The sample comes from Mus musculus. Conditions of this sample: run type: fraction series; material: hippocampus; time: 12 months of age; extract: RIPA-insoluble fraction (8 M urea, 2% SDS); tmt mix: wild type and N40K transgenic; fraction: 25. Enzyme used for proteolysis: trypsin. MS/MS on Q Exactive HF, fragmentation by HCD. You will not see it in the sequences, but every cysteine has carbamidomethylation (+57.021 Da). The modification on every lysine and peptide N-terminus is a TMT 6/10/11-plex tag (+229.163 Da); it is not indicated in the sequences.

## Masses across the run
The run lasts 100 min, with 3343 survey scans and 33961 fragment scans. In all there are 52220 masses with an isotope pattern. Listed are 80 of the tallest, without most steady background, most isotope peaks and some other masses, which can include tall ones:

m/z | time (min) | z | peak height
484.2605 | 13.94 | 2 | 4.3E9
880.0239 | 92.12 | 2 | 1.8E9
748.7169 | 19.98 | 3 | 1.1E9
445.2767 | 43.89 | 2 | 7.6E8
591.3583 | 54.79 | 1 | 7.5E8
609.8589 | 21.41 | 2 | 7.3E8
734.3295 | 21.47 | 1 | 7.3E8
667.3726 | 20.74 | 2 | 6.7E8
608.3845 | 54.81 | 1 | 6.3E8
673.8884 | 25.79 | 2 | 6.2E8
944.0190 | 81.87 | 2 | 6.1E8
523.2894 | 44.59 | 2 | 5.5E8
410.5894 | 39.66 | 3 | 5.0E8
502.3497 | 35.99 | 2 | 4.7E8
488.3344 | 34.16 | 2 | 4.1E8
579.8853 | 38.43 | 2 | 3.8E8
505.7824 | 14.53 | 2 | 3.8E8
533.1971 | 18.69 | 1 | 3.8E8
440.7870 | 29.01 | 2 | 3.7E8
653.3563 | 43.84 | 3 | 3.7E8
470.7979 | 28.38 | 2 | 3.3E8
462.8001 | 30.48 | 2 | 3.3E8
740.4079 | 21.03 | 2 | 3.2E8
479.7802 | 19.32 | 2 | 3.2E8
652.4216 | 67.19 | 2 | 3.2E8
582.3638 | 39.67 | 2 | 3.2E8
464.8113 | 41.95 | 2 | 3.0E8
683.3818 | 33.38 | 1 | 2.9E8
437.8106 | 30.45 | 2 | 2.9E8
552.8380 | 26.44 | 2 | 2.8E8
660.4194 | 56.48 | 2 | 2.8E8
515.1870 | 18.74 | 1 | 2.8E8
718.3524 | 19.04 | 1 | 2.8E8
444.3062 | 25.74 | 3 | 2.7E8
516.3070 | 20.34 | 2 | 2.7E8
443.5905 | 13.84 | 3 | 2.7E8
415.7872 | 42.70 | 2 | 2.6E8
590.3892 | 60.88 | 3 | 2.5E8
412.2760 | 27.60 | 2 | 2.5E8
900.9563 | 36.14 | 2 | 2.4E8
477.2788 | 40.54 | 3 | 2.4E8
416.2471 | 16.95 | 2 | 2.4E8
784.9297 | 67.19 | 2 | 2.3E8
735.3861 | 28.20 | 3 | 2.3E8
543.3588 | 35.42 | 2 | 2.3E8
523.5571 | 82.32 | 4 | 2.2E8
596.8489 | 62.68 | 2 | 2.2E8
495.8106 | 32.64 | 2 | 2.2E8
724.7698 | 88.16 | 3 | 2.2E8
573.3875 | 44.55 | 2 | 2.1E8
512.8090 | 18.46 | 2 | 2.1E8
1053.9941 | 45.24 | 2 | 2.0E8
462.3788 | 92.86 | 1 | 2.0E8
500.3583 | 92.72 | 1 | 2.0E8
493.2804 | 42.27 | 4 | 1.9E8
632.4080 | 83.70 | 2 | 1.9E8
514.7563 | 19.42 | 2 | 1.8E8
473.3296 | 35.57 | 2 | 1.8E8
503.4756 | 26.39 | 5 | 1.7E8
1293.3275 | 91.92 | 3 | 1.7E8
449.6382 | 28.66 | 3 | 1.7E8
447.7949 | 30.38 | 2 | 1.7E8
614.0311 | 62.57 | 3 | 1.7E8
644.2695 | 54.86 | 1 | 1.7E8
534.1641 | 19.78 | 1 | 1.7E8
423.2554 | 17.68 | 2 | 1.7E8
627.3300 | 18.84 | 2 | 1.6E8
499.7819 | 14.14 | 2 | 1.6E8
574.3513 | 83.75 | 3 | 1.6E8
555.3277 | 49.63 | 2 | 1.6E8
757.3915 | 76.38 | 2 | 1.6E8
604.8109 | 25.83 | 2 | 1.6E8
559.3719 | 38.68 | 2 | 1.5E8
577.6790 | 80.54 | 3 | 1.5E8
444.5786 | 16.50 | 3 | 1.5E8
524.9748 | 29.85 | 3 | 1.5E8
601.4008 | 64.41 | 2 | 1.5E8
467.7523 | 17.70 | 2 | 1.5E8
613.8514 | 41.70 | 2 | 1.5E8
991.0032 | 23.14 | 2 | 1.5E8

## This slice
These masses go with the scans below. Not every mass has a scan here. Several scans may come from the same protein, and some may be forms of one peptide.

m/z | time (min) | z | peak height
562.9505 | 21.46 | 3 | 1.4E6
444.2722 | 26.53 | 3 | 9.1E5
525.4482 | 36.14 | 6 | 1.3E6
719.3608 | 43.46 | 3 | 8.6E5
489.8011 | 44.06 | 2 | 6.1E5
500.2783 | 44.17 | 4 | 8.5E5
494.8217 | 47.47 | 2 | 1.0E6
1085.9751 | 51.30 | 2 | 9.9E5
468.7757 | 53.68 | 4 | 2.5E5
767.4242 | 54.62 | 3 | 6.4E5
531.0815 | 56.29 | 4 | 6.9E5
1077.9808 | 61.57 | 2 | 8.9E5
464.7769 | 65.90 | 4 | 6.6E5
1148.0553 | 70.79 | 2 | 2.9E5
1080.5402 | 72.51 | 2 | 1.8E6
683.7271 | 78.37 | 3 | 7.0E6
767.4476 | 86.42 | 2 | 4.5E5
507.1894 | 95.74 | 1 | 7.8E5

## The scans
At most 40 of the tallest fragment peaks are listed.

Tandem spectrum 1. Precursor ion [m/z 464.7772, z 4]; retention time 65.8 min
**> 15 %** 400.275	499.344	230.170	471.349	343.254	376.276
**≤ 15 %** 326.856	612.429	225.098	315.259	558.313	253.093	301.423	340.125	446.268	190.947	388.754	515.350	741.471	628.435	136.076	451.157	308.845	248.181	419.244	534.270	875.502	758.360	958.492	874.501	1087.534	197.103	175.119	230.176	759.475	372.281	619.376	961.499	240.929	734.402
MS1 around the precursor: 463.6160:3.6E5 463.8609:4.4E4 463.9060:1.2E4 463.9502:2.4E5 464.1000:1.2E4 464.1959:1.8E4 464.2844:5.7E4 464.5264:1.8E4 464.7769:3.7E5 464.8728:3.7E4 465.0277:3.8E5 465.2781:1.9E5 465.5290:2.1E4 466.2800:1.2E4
Ions assigned: 376.28 is y(1); 388.75 is y(4)²⁺; 446.27 is y(5)²⁺; 558.31 is y(7)²⁺; 343.25 is b(1); 400.28 is b(2); 499.34 is b(3); 612.43 is b(4); 741.47 is b(5); 515.35 is y(2)-NH3; 628.44 is y(3)-NH3; 759.48 is y(4)-NH3; 874.50 is y(5)-NH3; 315.26 is a(1); 372.28 is a(2); 471.35 is a(3); 197.10 is internal SH-CO; 225.10 is internal SH; 253.09 is internal HD; 340.13 is internal SHD; 230.17 is tag ion; 875.50 is y(5)-NH3 iso1
Candidate peptides:
1. LGVLESHDMLRK (confident, 99%)

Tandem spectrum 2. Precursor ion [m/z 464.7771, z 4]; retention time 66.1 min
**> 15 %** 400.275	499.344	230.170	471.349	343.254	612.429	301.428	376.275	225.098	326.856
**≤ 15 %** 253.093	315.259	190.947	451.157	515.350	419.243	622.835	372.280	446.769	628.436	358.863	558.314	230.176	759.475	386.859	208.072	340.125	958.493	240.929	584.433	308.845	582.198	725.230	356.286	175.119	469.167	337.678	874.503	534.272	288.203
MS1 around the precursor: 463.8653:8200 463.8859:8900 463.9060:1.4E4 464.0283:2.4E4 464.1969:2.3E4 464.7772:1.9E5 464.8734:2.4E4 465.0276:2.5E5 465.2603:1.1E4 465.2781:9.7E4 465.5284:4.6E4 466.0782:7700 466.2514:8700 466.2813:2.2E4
The same precursor as scan 1 and at about the same time. Shared peaks include that scan's b(1), b(2), b(3), b(4), y(1) and y(7)²⁺.
Ions assigned: 376.28 is y(1); 558.31 is y(7)²⁺; 622.84 is y(8)²⁺; 343.25 is b(1); 400.28 is b(2); 499.34 is b(3); 612.43 is b(4); 515.35 is y(2)-NH3; 628.44 is y(3)-NH3; 759.48 is y(4)-NH3; 874.50 is y(5)-NH3; 315.26 is a(1); 372.28 is a(2); 471.35 is a(3); 584.43 is a(4); 225.10 is internal SH; 253.09 is internal HD; 340.13 is internal SHD; 469.17 is internal ESHD; 230.17 is tag ion
Candidate peptides:
1. LGVLESHDMLRK (confident, 99%)

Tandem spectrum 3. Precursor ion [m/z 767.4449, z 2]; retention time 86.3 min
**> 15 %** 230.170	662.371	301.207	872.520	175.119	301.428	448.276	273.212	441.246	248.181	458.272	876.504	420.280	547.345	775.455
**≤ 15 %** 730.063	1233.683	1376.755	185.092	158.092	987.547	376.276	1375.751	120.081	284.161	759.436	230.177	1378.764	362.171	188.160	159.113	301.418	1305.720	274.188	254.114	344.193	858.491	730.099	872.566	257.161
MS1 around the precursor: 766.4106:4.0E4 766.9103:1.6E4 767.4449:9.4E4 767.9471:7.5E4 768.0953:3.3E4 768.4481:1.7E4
Ions assigned: 175.12 is y(1); 274.19 is y(2); 458.27 is y(4); 759.44 is y(7); 872.52 is y(8); 987.55 is y(9); 1233.68 is y(11); 301.21 is b(1); 448.28 is b(2); 547.35 is b(3); 662.37 is b(4); 775.46 is b(5); 876.50 is b(6); 158.09 is y(1)-NH3; 257.16 is y(2)-NH3; 344.19 is y(3)-NH3; 441.25 is y(4)-NH3; 858.49 is b(6)-H2O; 273.21 is a(1); 420.28 is a(2); 185.09 is internal SP; 284.16 is internal PSV; 362.17 is internal FVD; 120.08 is immonium F; 230.17 is tag ion
Candidate peptides:
1. AFVDLTLSPSVR (confident, 99%)

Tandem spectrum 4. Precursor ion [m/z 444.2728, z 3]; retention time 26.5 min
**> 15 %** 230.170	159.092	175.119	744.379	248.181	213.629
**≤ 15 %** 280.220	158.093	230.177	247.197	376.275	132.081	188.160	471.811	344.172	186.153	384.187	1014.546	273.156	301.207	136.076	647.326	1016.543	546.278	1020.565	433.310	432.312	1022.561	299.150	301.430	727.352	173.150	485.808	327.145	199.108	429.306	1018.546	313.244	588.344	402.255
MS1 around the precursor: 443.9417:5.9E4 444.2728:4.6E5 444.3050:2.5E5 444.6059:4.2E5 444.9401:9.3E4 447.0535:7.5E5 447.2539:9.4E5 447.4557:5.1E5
Ions assigned: 175.12 is y(1); 546.28 is y(4); 647.33 is y(5); 744.38 is y(6); 485.81 is b(5)²⁺; 158.09 is y(1)-NH3; 344.17 is y(2)-NH3; 727.35 is y(6)-NH3; 384.19 is internal PTGQ; 159.09 is immonium W; 230.17 is tag ion
Candidate peptides:
1. KPTGQWR (confident, 99%)

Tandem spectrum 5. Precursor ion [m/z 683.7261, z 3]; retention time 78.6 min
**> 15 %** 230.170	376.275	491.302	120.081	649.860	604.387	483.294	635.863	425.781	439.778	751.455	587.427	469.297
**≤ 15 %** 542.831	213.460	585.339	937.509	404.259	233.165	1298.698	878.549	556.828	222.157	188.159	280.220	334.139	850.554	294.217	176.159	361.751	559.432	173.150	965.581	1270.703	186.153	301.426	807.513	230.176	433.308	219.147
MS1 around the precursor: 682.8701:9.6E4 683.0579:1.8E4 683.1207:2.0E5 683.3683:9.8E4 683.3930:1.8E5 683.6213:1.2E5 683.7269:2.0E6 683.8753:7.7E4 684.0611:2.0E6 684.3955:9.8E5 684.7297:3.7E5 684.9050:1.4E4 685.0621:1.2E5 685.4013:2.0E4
Ions assigned: 376.28 is y(1); 491.30 is y(2); 604.39 is y(3); 751.46 is y(4); 937.51 is y(6); 587.43 is b(1); 294.22 is b(1)²⁺; 807.51 is b(3); 404.26 is b(3)²⁺; 878.55 is b(4); 439.78 is b(4)²⁺; 965.58 is b(5); 483.29 is b(5)²⁺; 556.83 is b(6)²⁺; 585.34 is b(7)²⁺; 649.86 is b(8)²⁺; 559.43 is a(1); 850.55 is a(4); 334.14 is internal FGE; 120.08 is immonium F; 230.17 is tag ion
Candidate peptides:
1. KYGASFGEFIDK (confident, 99%)

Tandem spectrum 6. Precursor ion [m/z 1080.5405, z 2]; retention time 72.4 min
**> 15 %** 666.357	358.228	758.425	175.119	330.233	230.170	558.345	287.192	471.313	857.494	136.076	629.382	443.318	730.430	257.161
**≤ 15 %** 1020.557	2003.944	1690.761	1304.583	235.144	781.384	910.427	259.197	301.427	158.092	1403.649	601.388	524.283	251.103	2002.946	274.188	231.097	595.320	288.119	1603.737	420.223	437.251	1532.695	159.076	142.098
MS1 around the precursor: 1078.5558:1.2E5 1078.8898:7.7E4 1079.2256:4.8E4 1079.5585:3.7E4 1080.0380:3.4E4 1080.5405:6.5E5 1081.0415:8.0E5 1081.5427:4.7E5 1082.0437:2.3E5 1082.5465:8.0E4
Ions assigned: 175.12 is y(1); 274.19 is y(2); 437.25 is y(3); 524.28 is y(4); 595.32 is y(5); 666.36 is y(6); 781.38 is y(7); 910.43 is y(8); 287.19 is b(1); 358.23 is b(2); 471.31 is b(3); 558.35 is b(4); 629.38 is b(5); 758.43 is b(6); 857.49 is b(7); 1020.56 is b(8); 158.09 is y(1)-NH3; 257.16 is y(2)-NH3; 420.22 is y(3)-NH3; 259.20 is a(1); 330.23 is a(2); 443.32 is a(3); 601.39 is a(5); 730.43 is a(6); 159.08 is internal SA; 231.10 is internal TE; 251.10 is internal SY; 288.12 is internal SAE; 136.08 is immonium Y; 230.17 is tag ion
Candidate peptides:
1. GAISAEVYTEEDAASYVR (confident, 99%)

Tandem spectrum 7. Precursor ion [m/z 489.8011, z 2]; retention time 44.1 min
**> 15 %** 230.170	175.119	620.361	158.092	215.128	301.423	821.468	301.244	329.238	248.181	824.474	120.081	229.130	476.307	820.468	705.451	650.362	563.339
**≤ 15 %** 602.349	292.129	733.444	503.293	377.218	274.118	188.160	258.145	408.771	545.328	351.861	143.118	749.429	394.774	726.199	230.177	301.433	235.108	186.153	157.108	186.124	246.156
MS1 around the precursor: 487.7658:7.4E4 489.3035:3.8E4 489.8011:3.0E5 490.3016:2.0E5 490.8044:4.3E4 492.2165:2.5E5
Ions assigned: 175.12 is y(1); 246.16 is y(2); 503.29 is y(5); 650.36 is y(6); 329.24 is b(1); 476.31 is b(2); 563.34 is b(3); 620.36 is b(4); 733.44 is b(5); 157.11 is y(1)-H2O; 158.09 is y(1)-NH3; 229.13 is y(2)-NH3; 545.33 is b(3)-H2O; 602.35 is b(4)-H2O; 301.24 is a(1); 705.45 is a(5); 235.11 is internal FS; 258.15 is internal SGI; 274.12 is internal FSG-H2O; 292.13 is internal FSG; 120.08 is immonium F; 230.17 is tag ion
Candidate peptides:
1. VFSGIAR (confident, 98%)

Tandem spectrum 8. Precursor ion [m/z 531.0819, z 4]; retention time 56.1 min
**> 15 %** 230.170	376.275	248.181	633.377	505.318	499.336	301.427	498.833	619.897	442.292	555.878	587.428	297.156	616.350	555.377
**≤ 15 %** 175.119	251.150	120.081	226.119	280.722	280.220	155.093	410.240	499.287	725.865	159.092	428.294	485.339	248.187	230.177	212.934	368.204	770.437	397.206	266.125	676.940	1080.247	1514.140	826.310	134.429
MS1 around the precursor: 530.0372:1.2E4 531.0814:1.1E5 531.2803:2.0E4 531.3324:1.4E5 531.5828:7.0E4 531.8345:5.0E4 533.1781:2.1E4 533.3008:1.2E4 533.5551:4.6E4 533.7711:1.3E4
Ions assigned: 376.28 is y(1); 505.32 is y(2); 633.38 is y(3); 770.44 is y(4); 587.43 is b(1); 442.29 is b(4)²⁺; 498.83 is b(5)²⁺; 555.38 is b(6)²⁺; 619.90 is b(7)²⁺; 616.35 is y(3)-NH3; 297.16 is internal PQA; 410.24 is internal PQAL; 230.17 is tag ion; 499.34 is b(5)²⁺ iso1; 555.88 is b(6)²⁺ iso1
Candidate peptides:
1. KPQALLELHQEK (confident, 99%)

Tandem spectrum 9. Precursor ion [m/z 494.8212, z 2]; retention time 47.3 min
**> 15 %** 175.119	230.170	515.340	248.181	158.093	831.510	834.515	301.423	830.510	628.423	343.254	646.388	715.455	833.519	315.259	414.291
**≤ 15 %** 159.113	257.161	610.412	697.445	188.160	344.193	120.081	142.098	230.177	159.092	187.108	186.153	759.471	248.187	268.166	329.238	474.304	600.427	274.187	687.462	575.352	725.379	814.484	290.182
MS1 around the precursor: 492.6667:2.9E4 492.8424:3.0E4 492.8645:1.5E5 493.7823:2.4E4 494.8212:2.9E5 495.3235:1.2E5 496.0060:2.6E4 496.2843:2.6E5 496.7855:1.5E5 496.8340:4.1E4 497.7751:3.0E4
Ions assigned: 175.12 is y(1); 274.19 is y(2); 474.30 is y(4); 575.35 is y(5); 646.39 is y(6); 343.25 is b(1); 414.29 is b(2); 515.34 is b(3); 628.42 is b(4); 715.46 is b(5); 158.09 is y(1)-NH3; 257.16 is y(2)-NH3; 344.19 is y(3)-NH3; 610.41 is b(4)-H2O; 697.45 is b(5)-H2O; 315.26 is a(1); 600.43 is a(4); 687.46 is a(5); 159.11 is internal SV-CO; 187.11 is internal SV; 230.17 is tag ion
Candidate peptides:
1. LATLSVR (confident, 99%)

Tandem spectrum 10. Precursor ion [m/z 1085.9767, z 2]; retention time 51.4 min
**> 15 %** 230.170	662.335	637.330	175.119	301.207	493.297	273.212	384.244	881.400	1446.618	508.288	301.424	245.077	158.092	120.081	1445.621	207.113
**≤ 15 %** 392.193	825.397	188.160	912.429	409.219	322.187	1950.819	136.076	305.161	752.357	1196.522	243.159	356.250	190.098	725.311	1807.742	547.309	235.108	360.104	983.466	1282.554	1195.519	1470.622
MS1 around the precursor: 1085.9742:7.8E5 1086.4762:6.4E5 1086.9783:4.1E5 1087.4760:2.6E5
Ions assigned: 175.12 is y(1); 322.19 is y(2); 409.22 is y(3); 508.29 is y(4); 637.33 is y(5); 752.36 is y(6); 881.40 is y(7); 1195.52 is y(10); 1282.55 is y(11); 1445.62 is y(12); 301.21 is b(1); 158.09 is y(1)-NH3; 305.16 is y(2)-NH3; 392.19 is y(3)-NH3; 384.24 is b(2)-CH4SO; 547.31 is b(3)-CH4SO; 662.34 is b(4)-CH4SO; 825.40 is b(5)-CH4SO; 912.43 is b(6)-CH4SO; 983.47 is b(7)-CH4SO; 1470.62 is b(11)-CH4SO; 273.21 is a(1); 207.11 is internal SF-CO; 235.11 is internal SF; 245.08 is internal DE; 360.10 is internal DED; 120.08 is immonium F; 136.08 is immonium Y; 230.17 is tag ion; 1196.52 is y(10) iso1; 1446.62 is y(12) iso1
Candidate peptides:
1. AM[+15.9949]YDYSAQDEDEVSFR (confident, 99%)

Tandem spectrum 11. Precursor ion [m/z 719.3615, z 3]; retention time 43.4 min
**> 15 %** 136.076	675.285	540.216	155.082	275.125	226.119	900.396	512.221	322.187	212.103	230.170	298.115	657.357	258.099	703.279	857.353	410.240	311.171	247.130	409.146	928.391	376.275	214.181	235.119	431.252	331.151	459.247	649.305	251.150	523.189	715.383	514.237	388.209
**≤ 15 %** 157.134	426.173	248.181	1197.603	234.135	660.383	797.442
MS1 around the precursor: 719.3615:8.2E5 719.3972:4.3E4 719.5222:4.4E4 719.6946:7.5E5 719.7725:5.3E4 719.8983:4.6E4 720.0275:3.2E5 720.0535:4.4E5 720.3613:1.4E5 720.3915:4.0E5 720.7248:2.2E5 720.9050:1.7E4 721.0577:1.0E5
Ions assigned: no assignments
Candidate peptides: no reliable match

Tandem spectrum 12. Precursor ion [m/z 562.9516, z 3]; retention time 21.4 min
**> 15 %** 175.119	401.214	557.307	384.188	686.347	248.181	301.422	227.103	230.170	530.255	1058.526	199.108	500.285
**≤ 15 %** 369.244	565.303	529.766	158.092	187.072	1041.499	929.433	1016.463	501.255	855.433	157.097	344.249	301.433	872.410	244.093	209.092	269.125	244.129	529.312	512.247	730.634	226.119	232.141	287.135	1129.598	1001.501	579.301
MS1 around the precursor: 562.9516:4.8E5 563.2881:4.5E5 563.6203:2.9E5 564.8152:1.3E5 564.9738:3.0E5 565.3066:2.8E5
Ions assigned: 175.12 is y(1); 401.21 is y(3); 530.26 is y(4); 686.35 is y(6); 872.41 is y(8); 929.43 is y(9); 1016.46 is y(10); 1001.50 is b(8); 501.26 is b(8)²⁺; 1058.53 is b(9); 529.77 is b(9)²⁺; 579.30 is b(10)²⁺; 158.09 is y(1)-NH3; 287.14 is y(2)-NH3; 384.19 is y(3)-NH3; 512.25 is y(4)-H2O; 500.29 is b(2)-NH3; 557.31 is b(3)-NH3; 855.43 is b(7)-NH3; 1041.50 is b(9)-NH3; 157.10 is internal GV; 187.07 is internal GE; 199.11 is internal EP-CO; 209.09 is internal EP-H2O; 227.10 is internal EP; 244.09 is internal GGE; 230.17 is tag ion
Candidate peptides:
1. RMGPSGGEGVEPER (confident, 99%)

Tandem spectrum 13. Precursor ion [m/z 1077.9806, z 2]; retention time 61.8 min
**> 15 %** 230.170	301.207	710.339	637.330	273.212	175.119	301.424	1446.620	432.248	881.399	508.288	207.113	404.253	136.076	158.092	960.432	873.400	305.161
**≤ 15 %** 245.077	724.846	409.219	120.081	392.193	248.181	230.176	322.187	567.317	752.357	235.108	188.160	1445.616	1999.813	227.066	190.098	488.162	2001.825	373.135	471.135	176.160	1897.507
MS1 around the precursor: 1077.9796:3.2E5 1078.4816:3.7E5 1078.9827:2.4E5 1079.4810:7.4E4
Against scan 10, the neutral mass is about 15.99 Da lighter. Recurring here: scan 10's y(1), y(2), y(3), y(4), y(5), y(6), y(7) and y(12).
Ions assigned: 175.12 is y(1); 322.19 is y(2); 409.22 is y(3); 508.29 is y(4); 637.33 is y(5); 752.36 is y(6); 881.40 is y(7); 1445.62 is y(12); 301.21 is b(1); 432.25 is b(2); 710.34 is b(4); 873.40 is b(5); 960.43 is b(6); 158.09 is y(1)-NH3; 305.16 is y(2)-NH3; 392.19 is y(3)-NH3; 273.21 is a(1); 404.25 is a(2); 567.32 is a(3); 207.11 is internal SF-CO; 227.07 is internal DE-H2O; 235.11 is internal SF; 245.08 is internal DE; 373.14 is internal QDE; 488.16 is internal QDED; 120.08 is immonium F; 136.08 is immonium Y; 230.17 is tag ion
Candidate peptides:
1. AMYDYSAQDEDEVSFR (confident, 99%)

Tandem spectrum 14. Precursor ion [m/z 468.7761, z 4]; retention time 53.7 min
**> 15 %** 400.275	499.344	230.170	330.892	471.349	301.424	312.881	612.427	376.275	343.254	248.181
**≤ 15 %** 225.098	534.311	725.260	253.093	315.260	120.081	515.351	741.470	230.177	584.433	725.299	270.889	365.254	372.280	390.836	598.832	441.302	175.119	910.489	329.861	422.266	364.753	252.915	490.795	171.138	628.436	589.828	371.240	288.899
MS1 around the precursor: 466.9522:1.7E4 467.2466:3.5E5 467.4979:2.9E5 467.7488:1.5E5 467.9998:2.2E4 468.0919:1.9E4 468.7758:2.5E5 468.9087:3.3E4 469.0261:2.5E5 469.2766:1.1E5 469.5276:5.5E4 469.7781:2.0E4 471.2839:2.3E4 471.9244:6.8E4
Compared with scan 1, this peptide measures about 16.00 Da heavier. Shared peaks include scan 1's b(1), b(2), b(3), b(4), b(5) and y(1).
Ions assigned: 376.28 is y(1); 343.25 is b(1); 400.28 is b(2); 499.34 is b(3); 612.43 is b(4); 741.47 is b(5); 515.35 is y(2)-NH3; 628.44 is y(3)-NH3; 315.26 is a(1); 372.28 is a(2); 471.35 is a(3); 584.43 is a(4); 225.10 is internal SH; 253.09 is internal HD; 230.17 is tag ion
Candidate peptides:
1. LGVLESHDM[+15.9949]LRK (confident, 99%)

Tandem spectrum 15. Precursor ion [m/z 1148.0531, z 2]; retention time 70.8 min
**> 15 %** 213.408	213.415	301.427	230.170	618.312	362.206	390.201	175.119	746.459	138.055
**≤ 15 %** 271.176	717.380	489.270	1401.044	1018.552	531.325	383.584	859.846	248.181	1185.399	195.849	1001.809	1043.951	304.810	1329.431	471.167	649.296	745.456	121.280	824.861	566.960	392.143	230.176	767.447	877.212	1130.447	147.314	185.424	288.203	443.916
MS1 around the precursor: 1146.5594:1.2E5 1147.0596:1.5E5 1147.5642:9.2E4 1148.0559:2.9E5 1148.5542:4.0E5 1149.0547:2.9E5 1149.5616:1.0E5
Ions assigned: 175.12 is y(1); 288.20 is y(2); 531.33 is y(5); 745.46 is y(7); 1018.55 is y(10); 390.20 is b(1); 489.27 is b(2); 618.31 is b(3); 717.38 is b(4); 271.18 is y(2)-NH3; 362.21 is a(1); 230.17 is tag ion
Candidate peptides:
1. CVEVSDDQDTGDTLGSVLR (confident, 99%)

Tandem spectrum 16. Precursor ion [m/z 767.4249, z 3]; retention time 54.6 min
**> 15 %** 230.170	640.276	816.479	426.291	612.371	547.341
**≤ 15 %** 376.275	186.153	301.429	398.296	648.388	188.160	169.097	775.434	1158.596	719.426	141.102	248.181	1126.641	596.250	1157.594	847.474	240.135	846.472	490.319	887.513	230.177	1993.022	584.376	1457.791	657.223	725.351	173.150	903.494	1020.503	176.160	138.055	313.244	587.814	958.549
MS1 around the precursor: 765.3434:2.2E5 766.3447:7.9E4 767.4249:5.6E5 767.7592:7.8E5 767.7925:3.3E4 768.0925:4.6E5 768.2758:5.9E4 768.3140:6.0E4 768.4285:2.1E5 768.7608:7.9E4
Ions assigned: 376.28 is y(1); 490.32 is y(2); 547.34 is y(3); 648.39 is y(4); 719.43 is y(5); 816.48 is y(6); 887.51 is y(7); 958.55 is y(8); 1126.64 is y(10); 426.29 is b(2); 612.37 is b(3); 775.43 is b(4); 846.47 is b(5); 903.49 is b(6); 587.81 is b(8)²⁺; 1157.59 is b(8)-NH3; 398.30 is a(2); 584.38 is a(3); 141.10 is internal PA-CO; 169.10 is internal PA; 240.14 is internal PAA; 230.17 is tag ion; 847.47 is b(5) iso1; 1158.60 is b(8)-NH3 iso1
Candidate peptides:
1. PVWYAGRDPAAAPATGNK (confident, 99%)

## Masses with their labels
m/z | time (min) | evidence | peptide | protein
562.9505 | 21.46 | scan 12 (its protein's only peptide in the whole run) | RMGPSGGEGVEPER | Lasp1 (rests on one peptide)
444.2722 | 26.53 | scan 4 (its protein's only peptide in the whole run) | KPTGQWR | Ccdc9 (rests on one peptide)
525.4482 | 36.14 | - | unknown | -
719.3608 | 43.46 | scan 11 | unknown | -
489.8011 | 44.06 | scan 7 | VFSGIAR | Efl1
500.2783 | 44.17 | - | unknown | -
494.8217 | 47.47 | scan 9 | LATLSVR | Efl1
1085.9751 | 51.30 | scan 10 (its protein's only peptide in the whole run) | AM[+15.9949]YDYSAQDEDEVSFR | Nebl (rests on one peptide)
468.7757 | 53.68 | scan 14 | LGVLESHDM[+15.9949]LRK | Ube3b
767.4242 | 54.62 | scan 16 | PVWYAGRDPAAAPATGNK | Ogdh
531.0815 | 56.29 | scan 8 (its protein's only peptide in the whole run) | KPQALLELHQEK | Slu7 (rests on one peptide)
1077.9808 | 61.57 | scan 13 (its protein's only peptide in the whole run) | AMYDYSAQDEDEVSFR | Nebl (rests on one peptide)
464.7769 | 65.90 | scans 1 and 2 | LGVLESHDMLRK | Ube3b
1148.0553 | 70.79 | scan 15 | CVEVSDDQDTGDTLGSVLR | Ube3b
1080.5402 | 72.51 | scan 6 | GAISAEVYTEEDAASYVR | Prkar1a
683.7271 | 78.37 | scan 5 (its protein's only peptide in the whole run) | KYGASFGEFIDK | Atp5pb (rests on one peptide)
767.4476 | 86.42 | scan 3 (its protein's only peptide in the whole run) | AFVDLTLSPSVR | Slc12a9 (rests on one peptide)
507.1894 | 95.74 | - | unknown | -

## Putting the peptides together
- Scans 1, 2, 14 and 15: 2 peptides of Ubiquitin-protein ligase E3B (Ube3b, Q9ES34). These scans cover residues 275-286 and 1000-1018 of its 1070 residues.
- Scans 7 and 9: 2 peptides of Elongation factor-like GTPase 1 (Efl1, Q8C0D5). These scans cover residues 511-517 and 748-754 of its 1127 residues.